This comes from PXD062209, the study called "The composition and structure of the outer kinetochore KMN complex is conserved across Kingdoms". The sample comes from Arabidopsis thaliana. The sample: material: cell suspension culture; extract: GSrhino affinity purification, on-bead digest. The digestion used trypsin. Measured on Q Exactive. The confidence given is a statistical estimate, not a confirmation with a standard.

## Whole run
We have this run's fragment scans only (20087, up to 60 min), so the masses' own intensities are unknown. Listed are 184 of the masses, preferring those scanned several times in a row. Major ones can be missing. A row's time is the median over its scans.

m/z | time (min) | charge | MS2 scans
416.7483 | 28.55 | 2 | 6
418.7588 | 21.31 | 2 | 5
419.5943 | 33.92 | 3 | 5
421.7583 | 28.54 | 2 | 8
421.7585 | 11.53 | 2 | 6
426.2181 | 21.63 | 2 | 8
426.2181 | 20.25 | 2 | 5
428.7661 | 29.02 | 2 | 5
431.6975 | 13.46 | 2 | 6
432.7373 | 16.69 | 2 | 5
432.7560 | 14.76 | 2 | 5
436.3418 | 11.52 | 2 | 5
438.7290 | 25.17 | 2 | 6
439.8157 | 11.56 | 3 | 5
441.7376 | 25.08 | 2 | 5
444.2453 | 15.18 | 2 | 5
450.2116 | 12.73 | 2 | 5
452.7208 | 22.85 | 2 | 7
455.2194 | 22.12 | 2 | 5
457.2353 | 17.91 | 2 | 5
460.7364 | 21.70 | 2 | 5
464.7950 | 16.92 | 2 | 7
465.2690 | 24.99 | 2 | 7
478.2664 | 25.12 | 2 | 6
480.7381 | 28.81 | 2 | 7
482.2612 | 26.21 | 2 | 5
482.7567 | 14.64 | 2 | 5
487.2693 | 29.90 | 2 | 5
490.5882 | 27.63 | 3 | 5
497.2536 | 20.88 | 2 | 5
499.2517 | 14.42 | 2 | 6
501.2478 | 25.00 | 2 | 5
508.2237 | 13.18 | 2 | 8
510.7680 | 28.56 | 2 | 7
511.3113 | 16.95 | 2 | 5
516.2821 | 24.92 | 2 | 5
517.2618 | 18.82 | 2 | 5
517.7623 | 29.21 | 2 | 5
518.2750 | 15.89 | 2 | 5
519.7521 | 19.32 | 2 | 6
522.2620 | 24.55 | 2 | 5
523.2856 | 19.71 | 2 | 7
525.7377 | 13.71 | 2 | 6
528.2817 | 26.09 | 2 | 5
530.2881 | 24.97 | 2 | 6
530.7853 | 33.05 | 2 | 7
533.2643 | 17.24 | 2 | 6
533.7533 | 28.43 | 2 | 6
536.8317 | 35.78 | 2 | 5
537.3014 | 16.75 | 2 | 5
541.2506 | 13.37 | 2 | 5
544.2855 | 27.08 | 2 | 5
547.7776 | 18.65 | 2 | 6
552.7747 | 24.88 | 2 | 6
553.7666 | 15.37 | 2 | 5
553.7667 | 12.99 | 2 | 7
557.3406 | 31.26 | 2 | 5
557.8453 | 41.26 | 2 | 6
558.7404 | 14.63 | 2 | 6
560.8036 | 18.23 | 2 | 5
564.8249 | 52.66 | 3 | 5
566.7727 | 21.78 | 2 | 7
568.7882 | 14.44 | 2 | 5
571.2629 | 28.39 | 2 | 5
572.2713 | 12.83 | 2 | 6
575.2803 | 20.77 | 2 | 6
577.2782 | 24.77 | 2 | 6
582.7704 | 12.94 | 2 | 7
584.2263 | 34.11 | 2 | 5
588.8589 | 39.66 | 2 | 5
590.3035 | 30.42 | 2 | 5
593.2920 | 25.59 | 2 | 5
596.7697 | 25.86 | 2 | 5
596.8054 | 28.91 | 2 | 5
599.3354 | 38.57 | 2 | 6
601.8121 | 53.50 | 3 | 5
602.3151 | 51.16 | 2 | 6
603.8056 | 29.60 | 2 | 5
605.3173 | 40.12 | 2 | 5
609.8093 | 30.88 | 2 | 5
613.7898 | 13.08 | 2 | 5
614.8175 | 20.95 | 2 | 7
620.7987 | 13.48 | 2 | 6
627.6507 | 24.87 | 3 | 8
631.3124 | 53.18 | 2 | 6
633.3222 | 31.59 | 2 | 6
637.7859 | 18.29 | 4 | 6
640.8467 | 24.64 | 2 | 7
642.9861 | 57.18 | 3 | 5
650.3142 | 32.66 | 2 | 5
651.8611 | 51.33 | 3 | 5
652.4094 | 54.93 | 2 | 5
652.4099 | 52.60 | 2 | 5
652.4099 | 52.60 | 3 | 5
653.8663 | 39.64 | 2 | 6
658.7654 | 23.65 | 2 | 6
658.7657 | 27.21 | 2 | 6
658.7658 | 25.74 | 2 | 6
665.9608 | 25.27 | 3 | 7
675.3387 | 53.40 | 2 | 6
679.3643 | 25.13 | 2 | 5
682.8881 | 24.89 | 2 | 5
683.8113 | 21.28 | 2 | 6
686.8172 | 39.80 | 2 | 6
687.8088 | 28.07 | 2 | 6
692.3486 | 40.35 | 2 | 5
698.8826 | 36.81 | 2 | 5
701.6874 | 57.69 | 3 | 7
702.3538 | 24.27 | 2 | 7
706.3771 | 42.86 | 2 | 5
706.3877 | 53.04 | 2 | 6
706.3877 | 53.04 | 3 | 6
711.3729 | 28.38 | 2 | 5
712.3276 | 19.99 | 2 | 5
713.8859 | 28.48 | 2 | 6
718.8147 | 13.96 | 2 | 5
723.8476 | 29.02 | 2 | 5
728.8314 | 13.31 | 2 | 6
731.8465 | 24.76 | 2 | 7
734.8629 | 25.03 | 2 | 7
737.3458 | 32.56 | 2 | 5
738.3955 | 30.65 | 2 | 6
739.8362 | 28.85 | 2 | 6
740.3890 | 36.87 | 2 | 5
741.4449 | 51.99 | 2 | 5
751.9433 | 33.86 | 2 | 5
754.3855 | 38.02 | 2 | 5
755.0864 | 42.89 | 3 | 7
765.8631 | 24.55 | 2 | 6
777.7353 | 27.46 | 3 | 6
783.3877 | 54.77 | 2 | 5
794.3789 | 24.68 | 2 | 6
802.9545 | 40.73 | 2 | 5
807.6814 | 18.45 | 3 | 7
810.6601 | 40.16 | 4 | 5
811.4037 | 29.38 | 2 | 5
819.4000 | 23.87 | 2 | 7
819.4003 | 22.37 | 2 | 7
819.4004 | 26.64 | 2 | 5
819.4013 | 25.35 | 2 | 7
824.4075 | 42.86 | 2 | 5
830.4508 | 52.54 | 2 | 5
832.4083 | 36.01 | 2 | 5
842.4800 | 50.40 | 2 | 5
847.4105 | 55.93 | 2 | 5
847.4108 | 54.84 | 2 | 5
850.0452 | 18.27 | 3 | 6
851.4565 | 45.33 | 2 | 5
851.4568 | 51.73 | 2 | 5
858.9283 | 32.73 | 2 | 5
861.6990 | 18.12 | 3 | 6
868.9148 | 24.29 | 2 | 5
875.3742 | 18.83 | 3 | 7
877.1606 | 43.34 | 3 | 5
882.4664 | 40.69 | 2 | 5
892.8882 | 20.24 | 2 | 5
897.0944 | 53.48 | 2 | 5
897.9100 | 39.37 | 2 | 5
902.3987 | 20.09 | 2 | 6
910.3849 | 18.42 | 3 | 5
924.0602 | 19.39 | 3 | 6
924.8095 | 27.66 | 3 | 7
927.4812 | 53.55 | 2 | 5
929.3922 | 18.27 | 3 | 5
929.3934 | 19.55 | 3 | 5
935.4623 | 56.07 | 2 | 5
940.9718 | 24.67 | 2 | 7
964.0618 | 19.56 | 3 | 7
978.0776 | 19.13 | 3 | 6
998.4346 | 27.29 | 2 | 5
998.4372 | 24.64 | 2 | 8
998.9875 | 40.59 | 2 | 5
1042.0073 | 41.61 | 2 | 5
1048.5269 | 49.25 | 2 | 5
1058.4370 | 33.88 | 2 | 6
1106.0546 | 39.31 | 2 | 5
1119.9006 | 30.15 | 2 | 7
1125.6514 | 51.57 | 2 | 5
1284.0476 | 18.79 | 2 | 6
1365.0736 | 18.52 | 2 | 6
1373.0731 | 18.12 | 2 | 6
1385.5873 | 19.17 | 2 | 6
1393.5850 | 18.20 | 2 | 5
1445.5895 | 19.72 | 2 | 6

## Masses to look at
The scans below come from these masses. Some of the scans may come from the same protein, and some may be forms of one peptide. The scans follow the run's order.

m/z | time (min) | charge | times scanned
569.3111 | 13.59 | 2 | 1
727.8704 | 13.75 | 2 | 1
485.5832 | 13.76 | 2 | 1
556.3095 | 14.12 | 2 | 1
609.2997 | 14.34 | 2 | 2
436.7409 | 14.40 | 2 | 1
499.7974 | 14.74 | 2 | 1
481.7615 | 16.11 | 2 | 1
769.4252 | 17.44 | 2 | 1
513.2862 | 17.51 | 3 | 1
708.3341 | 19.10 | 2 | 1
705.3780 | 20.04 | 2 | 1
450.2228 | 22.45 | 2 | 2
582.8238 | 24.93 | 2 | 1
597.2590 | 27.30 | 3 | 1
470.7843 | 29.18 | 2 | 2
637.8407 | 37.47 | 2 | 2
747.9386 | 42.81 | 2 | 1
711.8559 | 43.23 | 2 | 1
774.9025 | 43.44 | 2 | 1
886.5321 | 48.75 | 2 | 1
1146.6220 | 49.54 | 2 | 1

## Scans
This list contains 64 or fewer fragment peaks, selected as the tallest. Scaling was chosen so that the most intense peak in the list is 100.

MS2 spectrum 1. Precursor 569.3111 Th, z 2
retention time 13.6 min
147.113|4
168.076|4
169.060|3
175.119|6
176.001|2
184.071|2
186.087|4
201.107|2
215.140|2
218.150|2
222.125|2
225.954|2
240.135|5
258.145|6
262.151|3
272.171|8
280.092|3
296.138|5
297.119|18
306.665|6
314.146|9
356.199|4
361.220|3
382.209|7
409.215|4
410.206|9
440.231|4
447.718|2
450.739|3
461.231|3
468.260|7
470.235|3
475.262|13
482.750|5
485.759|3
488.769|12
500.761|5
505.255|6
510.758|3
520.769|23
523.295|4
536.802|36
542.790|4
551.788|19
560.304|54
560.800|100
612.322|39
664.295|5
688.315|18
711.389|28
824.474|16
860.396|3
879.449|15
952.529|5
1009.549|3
Top hit: QGQIVHNVSR
Chance of being right: 99%
Next best: nothing close
Source protein: hypothetical protein (AT9943_LOCUS1996, A0A7G2DYU0)
Fragment annotation: 168.076 = b2-H2O, 169.060 = b2-NH3, 175.119 = y1, 186.087 = b2, 262.151 = y2, 296.138 = b3-H2O, 297.119 = b3-NH3, 306.665 = y5++, 314.146 = b3, 356.199 = y6++, 361.220 = y3, 409.215 = b4-H2O, 410.206 = b4-NH3, 468.260 = y8-NH3++, 475.262 = y4, 560.304 = parent-H2O++, 560.800 = parent-NH3++, 612.322 = y5, 711.389 = y6, 824.474 = y7, 952.529 = y8, 1009.549 = y9

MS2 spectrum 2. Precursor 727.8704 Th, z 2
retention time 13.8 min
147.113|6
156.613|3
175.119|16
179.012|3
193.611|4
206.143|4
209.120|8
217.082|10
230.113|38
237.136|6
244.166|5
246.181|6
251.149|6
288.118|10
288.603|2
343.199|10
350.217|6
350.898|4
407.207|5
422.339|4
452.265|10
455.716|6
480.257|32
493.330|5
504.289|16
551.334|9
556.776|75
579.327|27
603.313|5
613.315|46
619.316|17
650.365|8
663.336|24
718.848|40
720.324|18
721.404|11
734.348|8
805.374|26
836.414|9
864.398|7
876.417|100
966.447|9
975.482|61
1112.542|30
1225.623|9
Top hit: TQIHVAADDSNKR
Chance of being right: 99%
Next best: nothing close
Source protein: AAA-type ATPase family protein (At1g24290, O48696)
Fragment annotation: 175.119 = y1, 230.113 = b2, 237.136 = internal-HV, 251.149 = internal-IH, 343.199 = b3, 350.217 = internal-IHV, 452.265 = a4, 480.257 = b4, 504.289 = y4, 551.334 = a5, 556.776 = y10++, 579.327 = b5, 613.315 = y11++, 619.316 = y5, 650.365 = b6, 721.404 = b7, 734.348 = y6, 805.374 = y7, 836.414 = b8, 876.417 = y8, 975.482 = y9, 1112.542 = y10, 1225.623 = y11

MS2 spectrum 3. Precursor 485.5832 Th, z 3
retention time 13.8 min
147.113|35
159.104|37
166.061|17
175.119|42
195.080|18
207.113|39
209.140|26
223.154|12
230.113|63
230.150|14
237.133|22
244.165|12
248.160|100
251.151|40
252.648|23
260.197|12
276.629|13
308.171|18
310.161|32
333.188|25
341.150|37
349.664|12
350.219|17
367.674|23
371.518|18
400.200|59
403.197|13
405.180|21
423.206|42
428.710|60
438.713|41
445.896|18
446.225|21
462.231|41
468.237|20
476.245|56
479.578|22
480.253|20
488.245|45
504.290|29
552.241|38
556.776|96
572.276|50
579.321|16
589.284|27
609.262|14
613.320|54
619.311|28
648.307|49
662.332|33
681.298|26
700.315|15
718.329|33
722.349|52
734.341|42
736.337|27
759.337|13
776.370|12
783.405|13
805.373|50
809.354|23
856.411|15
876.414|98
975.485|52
The same neutral mass as scan 2, in a different charge state and at about the same time. Shared peaks include that scan's y4, y5, y6, y7, y8, y9, y10++ and y11++.
Top hit: TQIHVAADDSNKR
Chance of being right: 99%
Next best: nothing close
Source protein: AAA-type ATPase family protein (At1g24290, O48696)
Fragment annotation: 175.119 = y1, 230.113 = b2, 252.648 = y4++, 310.161 = y5++, 350.219 = internal-IHV, 367.674 = y6++, 371.518 = y10+++, 403.197 = y7++, 438.713 = y8++, 479.578 = parent-H2O+++, 480.253 = b4, 488.245 = y9++, 504.290 = y4, 556.776 = y10++, 579.321 = b5, 613.320 = y11++, 619.311 = y5, 734.341 = y6, 805.373 = y7, 876.414 = y8, 975.485 = y9
Looks chimeric with: IGHDLADTK (2+), giving 147.113 = y1, 248.160 = y2, 308.171 = b3, 662.332 = y6, 722.349 = b7, 856.411 = y8

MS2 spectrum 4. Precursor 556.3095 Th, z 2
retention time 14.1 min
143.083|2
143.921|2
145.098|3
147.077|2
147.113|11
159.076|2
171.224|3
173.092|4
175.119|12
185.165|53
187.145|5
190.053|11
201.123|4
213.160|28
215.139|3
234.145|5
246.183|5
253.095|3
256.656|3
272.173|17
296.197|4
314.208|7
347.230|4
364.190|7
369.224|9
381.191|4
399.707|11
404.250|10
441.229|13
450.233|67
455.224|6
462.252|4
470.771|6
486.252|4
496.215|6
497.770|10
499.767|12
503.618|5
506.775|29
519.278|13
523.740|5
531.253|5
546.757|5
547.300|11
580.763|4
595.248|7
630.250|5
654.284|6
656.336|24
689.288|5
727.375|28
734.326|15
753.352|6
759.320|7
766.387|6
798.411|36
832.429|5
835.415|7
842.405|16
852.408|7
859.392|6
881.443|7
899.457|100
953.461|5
Top hit: VLTAAHDGTVK
Chance of being right: 99%
Next best: nothing close
Source protein: DENN domain and WD repeat-containing protein SCD1 (SCD1, Q8RXA7)
Fragment annotation: 143.083 = internal-AA, 145.098 = internal-TA-CO, 147.113 = y1, 159.076 = internal-GT, 173.092 = internal-TA, 185.165 = a2, 187.145 = internal-LT-CO, 201.123 = internal-TV, 213.160 = b2, 215.139 = internal-LT, 246.183 = y2, 253.095 = internal-HD, 296.197 = b3-H2O, 314.208 = b3, 347.230 = y3, 364.190 = y7++, 381.191 = internal-TAAH, 399.707 = y8++, 404.250 = y4, 441.229 = y9-H2O++, 450.233 = y9++, 497.770 = y10-H2O++, 506.775 = y10++, 519.278 = y5, 547.300 = parent-H2O++, 656.336 = y6, 727.375 = y7, 798.411 = y8, 881.443 = y9-H2O, 899.457 = y9

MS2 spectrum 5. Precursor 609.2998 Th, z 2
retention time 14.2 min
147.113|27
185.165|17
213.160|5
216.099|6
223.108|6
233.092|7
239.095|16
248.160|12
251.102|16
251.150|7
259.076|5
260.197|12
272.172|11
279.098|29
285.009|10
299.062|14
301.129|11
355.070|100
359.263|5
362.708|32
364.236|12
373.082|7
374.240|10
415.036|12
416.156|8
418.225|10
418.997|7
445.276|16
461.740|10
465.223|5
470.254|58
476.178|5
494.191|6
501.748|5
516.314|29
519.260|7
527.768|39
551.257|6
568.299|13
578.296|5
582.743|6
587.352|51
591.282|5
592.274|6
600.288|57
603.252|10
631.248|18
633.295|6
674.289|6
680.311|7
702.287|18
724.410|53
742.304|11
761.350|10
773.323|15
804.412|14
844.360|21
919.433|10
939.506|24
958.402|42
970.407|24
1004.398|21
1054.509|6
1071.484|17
Top hit: YDSQHAAANLK
Chance of being right: 99%
Next best: nothing close
Source protein: Uncharacterized protein (At2g34357, A0A654F061)
Fragment annotation: 147.113 = y1, 216.099 = internal-SQ, 251.102 = a2, 260.197 = y2, 279.098 = b2, 362.708 = y7++, 374.240 = y3, 418.225 = y8-NH3++, 445.276 = y4, 461.740 = y9-NH3++, 470.254 = y9++, 476.178 = b4-H2O, 494.191 = b4, 516.314 = y5, 519.260 = y10-NH3++, 527.768 = y10++, 587.352 = y6, 600.288 = parent-H2O++, 603.252 = a5, 631.248 = b5, 674.289 = a6, 702.287 = b6, 724.410 = y7, 773.323 = b7, 844.360 = b8, 939.506 = y9, 958.402 = b9, 1071.484 = b10

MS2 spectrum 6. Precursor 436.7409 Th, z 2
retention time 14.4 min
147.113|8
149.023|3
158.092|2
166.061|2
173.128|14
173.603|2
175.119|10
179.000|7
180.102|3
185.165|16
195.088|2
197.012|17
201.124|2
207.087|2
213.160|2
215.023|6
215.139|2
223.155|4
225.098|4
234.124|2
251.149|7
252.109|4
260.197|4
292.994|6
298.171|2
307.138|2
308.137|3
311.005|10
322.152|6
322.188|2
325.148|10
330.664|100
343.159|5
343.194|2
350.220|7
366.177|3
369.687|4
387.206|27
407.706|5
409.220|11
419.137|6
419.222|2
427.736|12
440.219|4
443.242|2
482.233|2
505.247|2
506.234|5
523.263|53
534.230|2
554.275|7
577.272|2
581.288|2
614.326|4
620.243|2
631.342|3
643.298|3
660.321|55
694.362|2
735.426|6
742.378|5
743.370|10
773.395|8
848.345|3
Top hit: VLHNSFR
Chance of being right: 95%
Next best: nothing close
Source protein: Uncharacterized protein AT4g12070 (F16J13.140, Q9SZ72)
Fragment annotation: 158.092 = y1-NH3, 175.119 = y1, 185.165 = a2, 213.160 = b2, 223.155 = internal-LH-CO, 251.149 = internal-LH, 252.109 = internal-HN, 322.152 = y5-NH3++, 322.188 = y2, 330.664 = y5++, 350.220 = b3, 387.206 = y6++, 409.220 = y3, 427.736 = parent-H2O++, 505.247 = y4-H2O, 506.234 = y4-NH3, 523.263 = y4, 643.298 = y5-NH3, 660.321 = y5

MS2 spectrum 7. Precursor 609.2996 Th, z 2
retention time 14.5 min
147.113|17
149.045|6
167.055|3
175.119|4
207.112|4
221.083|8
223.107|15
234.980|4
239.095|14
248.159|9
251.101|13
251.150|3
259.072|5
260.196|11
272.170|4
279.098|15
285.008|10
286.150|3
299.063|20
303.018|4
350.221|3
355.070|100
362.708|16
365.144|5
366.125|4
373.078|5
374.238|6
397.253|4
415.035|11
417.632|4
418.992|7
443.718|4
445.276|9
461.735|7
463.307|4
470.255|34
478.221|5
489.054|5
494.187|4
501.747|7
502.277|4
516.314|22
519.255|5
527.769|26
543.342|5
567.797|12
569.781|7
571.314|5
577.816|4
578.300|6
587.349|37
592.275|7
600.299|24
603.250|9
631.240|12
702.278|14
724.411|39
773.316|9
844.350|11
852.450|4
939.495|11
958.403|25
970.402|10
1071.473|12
Same precursor as scan 5 and at about the same time. Shared peaks include scan 5's y4, y5, y6, y7, y7++, y9, y9++ and y10++.
Top hit: YDSQHAAANLK
Chance of being right: 99%
Next best: nothing close
Source protein: Uncharacterized protein (At2g34357, A0A654F061)
Fragment annotation: 147.113 = y1, 251.101 = a2, 260.196 = y2, 279.098 = b2, 362.708 = y7++, 366.125 = b3, 374.238 = y3, 445.276 = y4, 461.735 = y9-NH3++, 470.255 = y9++, 494.187 = b4, 516.314 = y5, 519.255 = y10-NH3++, 527.769 = y10++, 587.349 = y6, 600.299 = parent-H2O++, 603.250 = a5, 631.240 = b5, 702.278 = b6, 724.411 = y7, 773.316 = b7, 844.350 = b8, 939.495 = y9, 958.403 = b9, 1071.473 = b10

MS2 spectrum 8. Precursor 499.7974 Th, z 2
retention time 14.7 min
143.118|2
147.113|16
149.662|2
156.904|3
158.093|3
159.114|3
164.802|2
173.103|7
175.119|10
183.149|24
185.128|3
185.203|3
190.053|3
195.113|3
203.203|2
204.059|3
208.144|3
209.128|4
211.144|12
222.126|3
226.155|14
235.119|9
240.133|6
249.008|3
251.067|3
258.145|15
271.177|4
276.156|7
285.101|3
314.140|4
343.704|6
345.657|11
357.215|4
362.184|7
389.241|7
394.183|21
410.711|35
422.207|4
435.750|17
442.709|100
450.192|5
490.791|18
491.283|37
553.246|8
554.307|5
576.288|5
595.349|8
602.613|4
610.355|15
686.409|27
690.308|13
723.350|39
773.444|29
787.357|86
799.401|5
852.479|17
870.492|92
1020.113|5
Top hit: KPSPTVIEK
Chance of being right: 99%
Next best: nothing close
Source protein: Uncharacterized protein (At2g34357, A0A654F061)
Fragment annotation: 147.113 = y1, 208.144 = b2-H2O, 209.128 = b2-NH3, 226.155 = b2, 258.145 = y2-H2O, 276.156 = y2, 343.704 = y6++, 389.241 = y3, 435.750 = y8++, 490.791 = parent-H2O++, 491.283 = parent-NH3++, 595.349 = internal-PSPTVI, 610.355 = b6, 686.409 = y6, 773.444 = y7, 852.479 = b8, 870.492 = y8
Looks chimeric with: LPPHMM[+15.9949]QK (2+), giving 211.144 = b2, 422.207 = y3, 553.246 = y4, 690.308 = y5, 787.357 = y6

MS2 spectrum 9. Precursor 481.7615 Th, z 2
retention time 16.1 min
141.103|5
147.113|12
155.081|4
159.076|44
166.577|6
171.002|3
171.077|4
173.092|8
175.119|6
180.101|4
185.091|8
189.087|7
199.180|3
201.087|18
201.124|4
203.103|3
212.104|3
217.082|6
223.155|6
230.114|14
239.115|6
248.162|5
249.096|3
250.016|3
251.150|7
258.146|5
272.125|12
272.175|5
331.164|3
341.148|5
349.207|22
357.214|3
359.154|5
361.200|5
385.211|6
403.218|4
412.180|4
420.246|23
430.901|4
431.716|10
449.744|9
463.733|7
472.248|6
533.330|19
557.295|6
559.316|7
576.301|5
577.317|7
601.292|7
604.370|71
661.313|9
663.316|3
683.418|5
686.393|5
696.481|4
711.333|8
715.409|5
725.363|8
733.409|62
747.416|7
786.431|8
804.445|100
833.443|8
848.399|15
Top hit: SAAEALATTK
Chance of being right: 99%
Next best: nothing close
Source protein: Uncharacterized protein (At2g34357, A0A654F061)
Fragment annotation: 147.113 = y1, 155.081 = internal-AT-H2O, 159.076 = b2, 173.092 = internal-AT, 185.091 = internal-TT-H2O, 201.087 = internal-AE, 203.103 = internal-TT, 212.104 = b3-H2O, 230.114 = b3, 248.162 = y2, 272.125 = internal-AAE, 331.164 = a4, 341.148 = b4-H2O, 349.207 = y3, 357.214 = internal-ALAT, 359.154 = b4, 385.211 = internal-AEAL, 403.218 = y4-NH3, 412.180 = b5-H2O, 420.246 = y4, 533.330 = y5, 604.370 = y6, 715.409 = y7-H2O, 733.409 = y7, 786.431 = y8-H2O, 804.445 = y8

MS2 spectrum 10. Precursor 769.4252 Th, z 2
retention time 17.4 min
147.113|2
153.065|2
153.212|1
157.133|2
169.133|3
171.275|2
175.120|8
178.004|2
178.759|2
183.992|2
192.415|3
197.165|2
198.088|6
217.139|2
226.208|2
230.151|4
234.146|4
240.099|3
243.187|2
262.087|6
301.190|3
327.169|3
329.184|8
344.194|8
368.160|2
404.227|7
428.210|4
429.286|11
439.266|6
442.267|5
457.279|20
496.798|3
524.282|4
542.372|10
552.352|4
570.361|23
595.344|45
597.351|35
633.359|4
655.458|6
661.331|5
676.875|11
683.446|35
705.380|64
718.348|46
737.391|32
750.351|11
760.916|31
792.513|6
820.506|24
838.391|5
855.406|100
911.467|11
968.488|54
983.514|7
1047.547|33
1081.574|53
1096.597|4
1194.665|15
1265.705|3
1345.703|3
Top hit: KGSAILIHGQEQTR
Chance of being right: 99%
Next best: nothing close
Source protein: a variant or close relative of DEAD-box ATP-dependent RNA helicase 9, mitochondrial (RH9, Q9LUW6)
Fragment annotation: 175.120 = y1, 327.169 = b4-NH3, 329.184 = internal-GSAI, 344.194 = b4, 404.227 = y3, 428.210 = y7++, 429.286 = a5, 439.266 = b9++, 457.279 = b5, 542.372 = a6, 552.352 = b6-H2O, 570.361 = b6, 633.359 = y11++, 655.458 = a7, 661.331 = y5, 676.875 = y12++, 683.446 = b7, 705.380 = y13++, 718.348 = y6, 760.916 = parent-NH3++, 792.513 = a8, 820.506 = b8, 838.391 = y7-NH3, 855.406 = y7, 968.488 = y8, 1081.574 = y9, 1194.665 = y10, 1265.705 = y11, 1345.703 = b13-H2O

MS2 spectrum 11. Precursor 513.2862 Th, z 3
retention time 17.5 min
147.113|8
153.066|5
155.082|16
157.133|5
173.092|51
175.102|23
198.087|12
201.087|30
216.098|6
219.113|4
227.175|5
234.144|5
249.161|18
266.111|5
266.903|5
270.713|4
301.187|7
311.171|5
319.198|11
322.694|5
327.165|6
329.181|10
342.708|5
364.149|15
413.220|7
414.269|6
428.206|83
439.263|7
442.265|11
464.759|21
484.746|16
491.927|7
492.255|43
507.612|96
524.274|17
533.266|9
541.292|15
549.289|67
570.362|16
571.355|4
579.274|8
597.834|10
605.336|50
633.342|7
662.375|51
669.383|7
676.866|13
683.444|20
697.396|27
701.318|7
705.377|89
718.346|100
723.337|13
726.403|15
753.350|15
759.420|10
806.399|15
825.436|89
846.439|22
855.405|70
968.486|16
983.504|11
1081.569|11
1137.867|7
The same neutral mass as scan 10, in a different charge state and at about the same time. Recurring here: scan 10's b9++, y6, y7, y7++, y8, y9, y12++ and y13++.
Top hit: KGSAILIHGQEQTR
Chance of being right: 99%
Next best: nothing close
Source protein: a variant or close relative of DEAD-box ATP-dependent RNA helicase 9, mitochondrial (RH9, Q9LUW6)
Fragment annotation: 198.087 = internal-GSA-H2O, 216.098 = internal-GSA, 227.175 = internal-IL, 327.165 = b4-NH3, 329.181 = internal-GSAI, 428.206 = y7++, 439.263 = b9++, 484.746 = y8++, 507.612 = parent-NH3+++, 533.266 = y4, 541.292 = y9++, 570.362 = b6, 597.834 = y10++, 633.342 = y11++, 676.866 = y12++, 683.444 = b7, 701.318 = y6-NH3, 705.377 = y13++, 718.346 = y6, 855.405 = y7, 968.486 = y8, 1081.569 = y9

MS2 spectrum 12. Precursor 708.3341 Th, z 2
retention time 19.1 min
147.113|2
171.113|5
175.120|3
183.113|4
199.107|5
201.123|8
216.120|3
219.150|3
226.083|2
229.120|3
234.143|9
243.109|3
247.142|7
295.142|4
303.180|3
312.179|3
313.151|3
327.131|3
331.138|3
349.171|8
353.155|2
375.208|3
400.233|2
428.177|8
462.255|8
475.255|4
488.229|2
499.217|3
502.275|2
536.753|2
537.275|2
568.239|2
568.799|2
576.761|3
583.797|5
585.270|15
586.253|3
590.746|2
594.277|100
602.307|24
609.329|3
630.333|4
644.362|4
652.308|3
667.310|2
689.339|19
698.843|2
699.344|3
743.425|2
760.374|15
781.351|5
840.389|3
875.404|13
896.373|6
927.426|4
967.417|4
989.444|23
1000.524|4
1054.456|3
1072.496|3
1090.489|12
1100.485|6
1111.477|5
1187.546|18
Top hit: EVPTNDASPAMQR
Chance of being right: 99%
Next best: nothing close
Source protein: Uncharacterized protein (At2g34357, A0A654F061)
Fragment annotation: 171.113 = internal-PT-CO, 175.120 = y1, 199.107 = internal-PT, 201.123 = a2, 229.120 = b2, 295.142 = internal-PTN-H2O, 303.180 = y2, 313.151 = internal-PTN, 428.177 = internal-PTND, 488.229 = y4-NH3, 499.217 = internal-PTNDA, 594.277 = y11++, 602.307 = y5, 689.339 = y6, 760.374 = y7, 875.404 = y8, 989.444 = y9, 1090.489 = y10, 1187.546 = y11

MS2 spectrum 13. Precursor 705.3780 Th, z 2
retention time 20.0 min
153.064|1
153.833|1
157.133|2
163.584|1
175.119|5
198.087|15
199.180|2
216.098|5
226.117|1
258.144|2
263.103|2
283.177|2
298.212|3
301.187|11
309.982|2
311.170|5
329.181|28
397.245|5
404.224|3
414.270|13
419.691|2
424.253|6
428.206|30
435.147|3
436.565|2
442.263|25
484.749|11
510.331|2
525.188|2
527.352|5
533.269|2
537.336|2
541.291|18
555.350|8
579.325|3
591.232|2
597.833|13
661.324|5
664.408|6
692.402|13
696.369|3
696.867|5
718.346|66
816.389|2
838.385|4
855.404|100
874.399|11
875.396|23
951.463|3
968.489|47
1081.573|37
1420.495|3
Relative to scan 10, the neutral mass is about 128.09 Da lighter. Shared peaks include that scan's y1, y3, y5, y6, y7, y7++, y8 and y9. Moved by the same mass: scan 10's b4 to 216.098 (b3 here), b5 to 329.181 (b4 here), b6 to 442.263 (b5 here), b7 to 555.350 (b6 here), b8 to 692.402 (b7 here).
Top hit: GSAILIHGQEQTR
Chance of being right: 99%
Next best: nothing close
Source protein: a variant or close relative of DEAD-box ATP-dependent RNA helicase 9, mitochondrial (RH9, Q9LUW6)
Fragment annotation: 175.119 = y1, 198.087 = b3-H2O, 216.098 = b3, 298.212 = internal-AIL, 301.187 = a4, 311.170 = b4-H2O, 329.181 = b4, 404.224 = y3, 414.270 = a5, 419.691 = y7-NH3++, 424.253 = b5-H2O, 428.206 = y7++, 442.263 = b5, 484.749 = y8++, 527.352 = a6, 533.269 = y4, 537.336 = b6-H2O, 541.291 = y9++, 555.350 = b6, 597.833 = y10++, 661.324 = y5, 664.408 = a7, 692.402 = b7, 696.369 = parent-H2O++, 696.867 = parent-NH3++, 718.346 = y6, 838.385 = y7-NH3, 855.404 = y7, 951.463 = y8-NH3, 968.489 = y8, 1081.573 = y9

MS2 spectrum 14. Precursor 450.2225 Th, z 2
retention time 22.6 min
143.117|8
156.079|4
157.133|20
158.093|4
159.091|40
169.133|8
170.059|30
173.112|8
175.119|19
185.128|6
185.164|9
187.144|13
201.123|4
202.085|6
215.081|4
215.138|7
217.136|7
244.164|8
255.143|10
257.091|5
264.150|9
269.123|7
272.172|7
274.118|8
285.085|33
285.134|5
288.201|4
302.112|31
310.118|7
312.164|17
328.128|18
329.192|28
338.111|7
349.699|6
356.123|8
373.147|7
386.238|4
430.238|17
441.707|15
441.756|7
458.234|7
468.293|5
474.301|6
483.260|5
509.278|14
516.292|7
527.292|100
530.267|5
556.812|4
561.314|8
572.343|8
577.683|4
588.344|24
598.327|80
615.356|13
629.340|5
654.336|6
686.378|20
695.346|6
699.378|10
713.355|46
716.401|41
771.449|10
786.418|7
Top hit: WDAPTPGR
Chance of being right: 99%
Next best: nothing close
Source protein: hypothetical protein (AN1_LOCUS26742, A0A654GF01)
Fragment annotation: 158.093 = y1-NH3, 159.091 = imm W, 175.119 = y1, 255.143 = y5-H2O++, 264.150 = y5++, 274.118 = a2, 302.112 = b2, 312.164 = y3-NH3, 329.192 = y3, 373.147 = b3, 430.238 = y4, 441.707 = parent-NH3++, 509.278 = y5-H2O, 527.292 = y5, 598.327 = y6, 695.346 = y7-H2O, 713.355 = y7

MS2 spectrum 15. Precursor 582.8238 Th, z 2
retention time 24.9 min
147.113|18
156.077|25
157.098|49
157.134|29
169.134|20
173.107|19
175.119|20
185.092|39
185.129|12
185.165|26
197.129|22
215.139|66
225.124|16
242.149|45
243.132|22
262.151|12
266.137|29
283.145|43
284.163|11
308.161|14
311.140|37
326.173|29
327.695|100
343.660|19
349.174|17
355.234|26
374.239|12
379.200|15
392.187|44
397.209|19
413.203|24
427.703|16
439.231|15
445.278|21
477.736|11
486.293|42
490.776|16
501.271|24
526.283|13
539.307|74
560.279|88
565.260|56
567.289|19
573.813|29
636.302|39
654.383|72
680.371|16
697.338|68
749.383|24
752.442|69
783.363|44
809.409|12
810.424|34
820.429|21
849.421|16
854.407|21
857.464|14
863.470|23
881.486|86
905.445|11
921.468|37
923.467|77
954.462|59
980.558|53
Top hit: SPVEGLHANLK
Chance of being right: 99%
Next best: nothing close
Source protein: Uncharacterized protein (At2g34357, A0A654F061)
Fragment annotation: 147.113 = y1, 157.098 = a2, 185.092 = b2, 284.163 = b3, 308.161 = internal-PVE-H2O, 326.173 = internal-PVE, 374.239 = y3, 413.203 = b4, 445.278 = y4, 490.776 = y9++, 539.307 = y10++, 573.813 = parent-H2O++, 752.442 = y7, 863.470 = y8-H2O, 881.486 = y8, 905.445 = b9, 980.558 = y9

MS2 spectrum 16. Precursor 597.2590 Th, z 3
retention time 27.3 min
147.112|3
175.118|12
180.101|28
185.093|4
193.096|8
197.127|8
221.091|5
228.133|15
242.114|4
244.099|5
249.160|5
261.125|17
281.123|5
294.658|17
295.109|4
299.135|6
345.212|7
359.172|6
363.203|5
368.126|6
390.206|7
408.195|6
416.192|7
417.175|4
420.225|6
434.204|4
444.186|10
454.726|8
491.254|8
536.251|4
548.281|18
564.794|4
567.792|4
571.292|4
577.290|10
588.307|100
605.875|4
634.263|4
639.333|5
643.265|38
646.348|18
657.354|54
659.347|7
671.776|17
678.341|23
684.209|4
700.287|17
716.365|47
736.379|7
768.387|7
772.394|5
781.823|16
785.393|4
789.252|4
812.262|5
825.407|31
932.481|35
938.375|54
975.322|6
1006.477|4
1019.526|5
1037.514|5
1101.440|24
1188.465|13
Top hit: no confident match

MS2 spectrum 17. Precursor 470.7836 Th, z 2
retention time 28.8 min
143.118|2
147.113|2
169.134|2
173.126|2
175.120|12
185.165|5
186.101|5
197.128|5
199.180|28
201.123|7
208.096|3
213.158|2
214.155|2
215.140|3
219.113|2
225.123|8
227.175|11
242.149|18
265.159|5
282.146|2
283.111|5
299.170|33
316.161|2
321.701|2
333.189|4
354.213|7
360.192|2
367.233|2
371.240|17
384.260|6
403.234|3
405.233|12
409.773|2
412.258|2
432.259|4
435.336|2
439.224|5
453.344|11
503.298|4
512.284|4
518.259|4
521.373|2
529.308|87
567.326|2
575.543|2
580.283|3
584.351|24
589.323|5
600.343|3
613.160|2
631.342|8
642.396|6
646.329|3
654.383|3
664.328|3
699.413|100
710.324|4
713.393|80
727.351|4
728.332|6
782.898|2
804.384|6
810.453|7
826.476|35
Top hit: LQGLPVASR
Chance of being right: 99%
Next best: nothing close
Source protein: Uncharacterized protein (At2g34357, A0A654F061)
Fragment annotation: 169.134 = internal-PV-CO, 175.120 = y1, 197.128 = internal-PV, 214.155 = a2, 225.123 = b2-NH3, 242.149 = b2, 265.159 = y5++, 282.146 = b3-NH3, 299.170 = b3, 316.161 = y3-NH3, 321.701 = y6++, 333.189 = y3, 367.233 = internal-GLPV, 384.260 = a4, 405.233 = y8-H2O++, 412.258 = b4, 432.259 = y4, 512.284 = y5-NH3, 529.308 = y5, 642.396 = y6, 699.413 = y7, 810.453 = y8-NH3
Looks chimeric with: ILENVPVR (2+), giving 227.175 = b2, 371.240 = y3, 584.351 = y5, 713.393 = y6, 826.476 = y7

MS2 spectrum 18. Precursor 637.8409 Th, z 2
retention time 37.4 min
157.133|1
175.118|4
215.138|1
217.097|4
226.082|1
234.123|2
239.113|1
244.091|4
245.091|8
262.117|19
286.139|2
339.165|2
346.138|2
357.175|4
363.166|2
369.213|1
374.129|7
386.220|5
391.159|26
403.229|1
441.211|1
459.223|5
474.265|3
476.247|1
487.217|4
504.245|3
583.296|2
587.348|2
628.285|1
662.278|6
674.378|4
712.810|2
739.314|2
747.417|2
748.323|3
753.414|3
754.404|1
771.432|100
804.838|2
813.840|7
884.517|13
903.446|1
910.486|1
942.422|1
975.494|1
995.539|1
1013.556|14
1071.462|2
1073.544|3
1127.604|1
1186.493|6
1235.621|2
Top hit: FNELPSIAVER
Chance of being right: 99%
Next best: nothing close
Source protein: DEAD-box ATP-dependent RNA helicase 9, mitochondrial (RH9, Q9LUW6)
Fragment annotation: 175.118 = y1, 226.082 = internal-NE-H2O, 234.123 = a2, 244.091 = internal-NE, 245.091 = b2-NH3, 262.117 = b2, 339.165 = internal-NEL-H2O, 357.175 = internal-NEL, 363.166 = a3, 369.213 = internal-PSIA, 374.129 = b3-NH3, 386.220 = y7++, 391.159 = b3, 403.229 = y3, 474.265 = y4, 476.247 = a4, 487.217 = b4-NH3, 504.245 = b4, 587.348 = y5, 674.378 = y6, 754.404 = y7-NH3, 771.432 = y7, 884.517 = y8, 995.539 = y9-H2O, 1013.556 = y9, 1127.604 = y10
Looks chimeric with: DGLMATHDEETENFFR (3+), giving 286.139 = b3, 583.296 = y4, 942.422 = y7, 1186.493 = y9

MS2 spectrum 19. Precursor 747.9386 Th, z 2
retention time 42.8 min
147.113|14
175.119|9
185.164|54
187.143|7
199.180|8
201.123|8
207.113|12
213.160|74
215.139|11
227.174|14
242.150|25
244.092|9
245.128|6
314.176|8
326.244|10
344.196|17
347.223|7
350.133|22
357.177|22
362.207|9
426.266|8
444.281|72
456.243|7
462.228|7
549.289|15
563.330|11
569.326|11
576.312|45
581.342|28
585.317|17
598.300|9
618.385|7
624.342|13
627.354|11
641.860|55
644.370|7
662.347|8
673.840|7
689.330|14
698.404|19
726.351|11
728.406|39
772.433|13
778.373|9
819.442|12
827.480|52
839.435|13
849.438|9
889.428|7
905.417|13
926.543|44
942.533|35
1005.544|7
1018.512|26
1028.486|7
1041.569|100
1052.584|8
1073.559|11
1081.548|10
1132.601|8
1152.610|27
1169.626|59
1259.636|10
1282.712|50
Top hit: VLLQDVVFHPSLK
Chance of being right: 99%
Next best: nothing close
Source protein: Ribosomal protein L25/Gln-tRNA synthetase, anti-codon-binding domain-containing protein (MUD21.12, Q9FKZ4)
Fragment annotation: 147.113 = y1, 185.164 = a2, 199.180 = internal-LL-CO, 201.123 = internal-SL, 213.160 = b2, 227.174 = internal-LL, 242.150 = internal-LQ, 244.092 = internal-QD, 326.244 = b3, 357.177 = internal-LQD, 426.266 = y4-H2O, 444.281 = y4, 456.243 = internal-LQDV, 563.330 = y5-H2O, 569.326 = b5, 576.312 = y10-H2O++, 581.342 = y5, 585.317 = y10++, 641.860 = y11++, 698.404 = y12++, 728.406 = y6, 827.480 = y7, 926.543 = y8, 1041.569 = y9, 1152.610 = y10-NH3, 1169.626 = y10, 1282.712 = y11

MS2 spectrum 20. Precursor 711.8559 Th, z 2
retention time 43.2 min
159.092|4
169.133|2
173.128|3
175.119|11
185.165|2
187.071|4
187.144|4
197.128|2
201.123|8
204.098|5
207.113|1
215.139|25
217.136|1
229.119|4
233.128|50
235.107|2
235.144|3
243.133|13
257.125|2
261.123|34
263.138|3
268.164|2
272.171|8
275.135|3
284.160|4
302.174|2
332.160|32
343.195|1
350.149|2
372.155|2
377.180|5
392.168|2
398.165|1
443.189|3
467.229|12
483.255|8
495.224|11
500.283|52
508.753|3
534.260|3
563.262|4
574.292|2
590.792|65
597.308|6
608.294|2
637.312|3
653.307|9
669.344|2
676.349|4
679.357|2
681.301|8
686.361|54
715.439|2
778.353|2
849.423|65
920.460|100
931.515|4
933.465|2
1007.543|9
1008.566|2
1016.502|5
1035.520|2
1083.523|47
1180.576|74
Top hit: LEPYAYWPLDR
Chance of being right: 99%
Next best: nothing close
Source protein: Uncharacterized protein (At2g34357, A0A654F061)
Fragment annotation: 159.092 = imm W, 175.119 = y1, 201.123 = internal-LD-CO, 207.113 = internal-YA-CO, 215.139 = a2, 229.119 = internal-LD, 233.128 = internal-PY-CO, 235.107 = internal-YA, 243.133 = b2, 261.123 = internal-PY, 332.160 = internal-PYA, 350.149 = internal-YW, 483.255 = y4-NH3, 495.224 = internal-PYAY, 500.283 = y4, 574.292 = b5, 590.792 = y9++, 681.301 = internal-PYAYW, 686.361 = y5, 778.353 = internal-PYAYWP, 849.423 = y6, 920.460 = y7, 1083.523 = y8, 1180.576 = y9

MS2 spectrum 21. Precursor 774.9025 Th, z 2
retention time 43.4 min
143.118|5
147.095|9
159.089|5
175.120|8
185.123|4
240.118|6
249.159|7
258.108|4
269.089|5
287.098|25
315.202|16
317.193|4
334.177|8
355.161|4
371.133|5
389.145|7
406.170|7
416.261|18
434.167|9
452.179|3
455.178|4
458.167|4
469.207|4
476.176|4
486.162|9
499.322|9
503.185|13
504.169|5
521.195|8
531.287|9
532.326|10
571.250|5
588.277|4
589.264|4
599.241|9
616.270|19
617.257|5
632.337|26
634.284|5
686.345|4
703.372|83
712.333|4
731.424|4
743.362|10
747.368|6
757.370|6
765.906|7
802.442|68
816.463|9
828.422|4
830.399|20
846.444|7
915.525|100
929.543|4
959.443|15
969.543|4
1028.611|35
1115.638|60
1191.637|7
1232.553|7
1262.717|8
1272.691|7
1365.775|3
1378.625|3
Top hit: DGNFSILVATDVAAR
Chance of being right: 99%
Next best: nothing close
Source protein: DEAD-box ATP-dependent RNA helicase 9, mitochondrial (RH9, Q9LUW6)
Fragment annotation: 175.120 = y1, 269.089 = b3-H2O, 287.098 = b3, 317.193 = y3, 406.170 = a4, 416.261 = y4, 434.167 = b4, 503.185 = b5-H2O, 504.169 = b5-NH3, 521.195 = b5, 531.287 = y5, 616.270 = b6-H2O, 617.257 = b6-NH3, 632.337 = y6, 634.284 = b6, 686.345 = y7-NH3, 703.372 = y7, 747.368 = b7, 765.906 = parent-H2O++, 802.442 = y8, 828.422 = b8-H2O, 846.444 = b8, 915.525 = y9, 1028.611 = y10, 1115.638 = y11, 1262.717 = y12

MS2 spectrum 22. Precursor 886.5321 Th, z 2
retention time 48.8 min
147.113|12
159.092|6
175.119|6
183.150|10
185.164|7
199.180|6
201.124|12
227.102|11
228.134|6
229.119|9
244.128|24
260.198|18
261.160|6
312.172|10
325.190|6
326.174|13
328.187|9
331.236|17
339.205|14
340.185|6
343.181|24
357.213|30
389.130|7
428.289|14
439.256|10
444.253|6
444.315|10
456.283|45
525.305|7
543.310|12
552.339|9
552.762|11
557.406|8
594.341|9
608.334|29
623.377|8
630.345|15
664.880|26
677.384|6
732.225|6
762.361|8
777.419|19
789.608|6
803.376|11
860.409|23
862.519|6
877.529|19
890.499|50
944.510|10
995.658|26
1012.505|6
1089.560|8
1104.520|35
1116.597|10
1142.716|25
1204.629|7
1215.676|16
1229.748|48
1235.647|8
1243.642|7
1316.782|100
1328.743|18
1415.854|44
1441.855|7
Top hit: KDIVSSFLPEVILALK
Chance of being right: 99%
Next best: nothing close
Source protein: Uncharacterized protein (At2g34357, A0A654F061)
Fragment annotation: 147.113 = y1, 201.124 = internal-DI-CO, 227.102 = b2-NH3, 229.119 = internal-DI, 244.128 = b2, 260.198 = y2, 261.160 = internal-FL, 326.174 = internal-PEV, 328.187 = internal-DIV, 331.236 = y3, 339.205 = b3-H2O, 340.185 = b3-NH3, 357.213 = b3, 428.289 = a4, 439.256 = b4-NH3, 444.315 = y4, 456.283 = b4, 525.305 = b5-H2O, 543.310 = b5, 552.339 = internal-PEVIL, 557.406 = y5, 608.334 = b11++, 623.377 = internal-PEVILA, 630.345 = b6, 664.880 = b12++, 777.419 = b7, 877.529 = parent-H2O++, 890.499 = b8, 995.658 = y9, 1116.597 = b10, 1142.716 = y10, 1215.676 = b11, 1229.748 = y11, 1316.782 = y12, 1328.743 = b12, 1415.854 = y13, 1441.855 = b13

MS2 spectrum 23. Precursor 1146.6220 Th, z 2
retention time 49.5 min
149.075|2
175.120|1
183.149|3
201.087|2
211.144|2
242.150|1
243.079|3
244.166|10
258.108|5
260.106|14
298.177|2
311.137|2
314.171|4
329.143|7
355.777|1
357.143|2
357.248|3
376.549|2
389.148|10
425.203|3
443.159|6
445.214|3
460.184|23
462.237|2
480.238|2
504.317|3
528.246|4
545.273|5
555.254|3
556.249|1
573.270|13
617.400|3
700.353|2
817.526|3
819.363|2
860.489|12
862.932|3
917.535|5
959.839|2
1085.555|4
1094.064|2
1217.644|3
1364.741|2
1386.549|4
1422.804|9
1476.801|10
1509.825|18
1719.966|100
Top hit: MQEALPISGSSNFLSILFLPK
Chance of being right: 99%
Next best: nothing close
Source protein: Uncharacterized protein AT4g12070 (F16J13.140, Q9SZ72)
Fragment annotation: 183.149 = internal-LP-CO, 201.087 = internal-EA, 211.144 = internal-LP, 243.079 = b2-NH3, 244.166 = y2, 258.108 = internal-QE, 260.106 = b2, 298.177 = internal-PIS, 311.137 = internal-QEA-H2O, 314.171 = internal-EAL, 329.143 = internal-QEA, 357.248 = y3, 389.148 = b3, 443.159 = b4-NH3, 460.184 = b4, 462.237 = internal-SNFL, 504.317 = y4, 545.273 = a5, 555.254 = b5-H2O, 556.249 = b5-NH3, 573.270 = b5, 617.400 = y5, 817.526 = y7, 860.489 = y16++, 1422.804 = y13, 1509.825 = y14, 1719.966 = y16

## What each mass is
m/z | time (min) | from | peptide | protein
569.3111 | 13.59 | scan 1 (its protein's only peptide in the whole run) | QGQIVHNVSR | hypothetical protein (A0A7G2DYU0) (rests on one peptide)
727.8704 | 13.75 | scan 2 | TQIHVAADDSNKR | AAA-type ATPase family protein (O48696)
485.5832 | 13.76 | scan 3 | TQIHVAADDSNKR | AAA-type ATPase family protein (O48696)
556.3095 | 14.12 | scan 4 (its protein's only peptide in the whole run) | VLTAAHDGTVK | SCD1 (rests on one peptide)
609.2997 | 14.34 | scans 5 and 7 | YDSQHAAANLK | Uncharacterized protein (A0A654F061)
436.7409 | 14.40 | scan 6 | VLHNSFR | F16J13.140
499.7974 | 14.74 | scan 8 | KPSPTVIEK | Uncharacterized protein (A0A654F061)
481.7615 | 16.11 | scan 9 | SAAEALATTK | Uncharacterized protein (A0A654F061)
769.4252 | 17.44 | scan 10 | KGSAILIHGQEQTR | a variant or close relative of RH9
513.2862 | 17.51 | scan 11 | KGSAILIHGQEQTR | a variant or close relative of RH9
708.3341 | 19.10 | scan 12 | EVPTNDASPAMQR | Uncharacterized protein (A0A654F061)
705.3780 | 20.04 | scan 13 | GSAILIHGQEQTR | a variant or close relative of RH9
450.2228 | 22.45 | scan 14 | WDAPTPGR | hypothetical protein (A0A654GF01)
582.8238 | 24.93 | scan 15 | SPVEGLHANLK | Uncharacterized protein (A0A654F061)
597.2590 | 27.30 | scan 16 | unknown | -
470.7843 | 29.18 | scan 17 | LQGLPVASR | Uncharacterized protein (A0A654F061)
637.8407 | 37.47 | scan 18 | FNELPSIAVER | RH9
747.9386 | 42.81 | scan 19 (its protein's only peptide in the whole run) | VLLQDVVFHPSLK | MUD21.12 (rests on one peptide)
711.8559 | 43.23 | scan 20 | LEPYAYWPLDR | Uncharacterized protein (A0A654F061)
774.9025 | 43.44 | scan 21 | DGNFSILVATDVAAR | RH9
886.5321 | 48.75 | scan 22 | KDIVSSFLPEVILALK | Uncharacterized protein (A0A654F061)
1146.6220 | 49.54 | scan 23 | MQEALPISGSSNFLSILFLPK | F16J13.140

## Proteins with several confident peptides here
- Scans 5, 7, 8, 9, 12, 15, 17, 20 and 22: 8 peptides of Uncharacterized protein (At2g34357, A0A654F061). These scans cover residues 394-402, 537-545, 612-624, 629-639, 827-842, 948-958, 1211-1221 and 1252-1261 of its 1280 residues.
- Scans 6 and 23: 2 peptides of Uncharacterized protein AT4g12070 (F16J13.140, Q9SZ72). These scans cover residues 73-79 and 192-212 of its 501 residues.
- Scans 10, 11, 13, 18 and 21: 4 peptides of DEAD-box ATP-dependent RNA helicase 9, mitochondrial (RH9, Q9LUW6) or of its close relatives.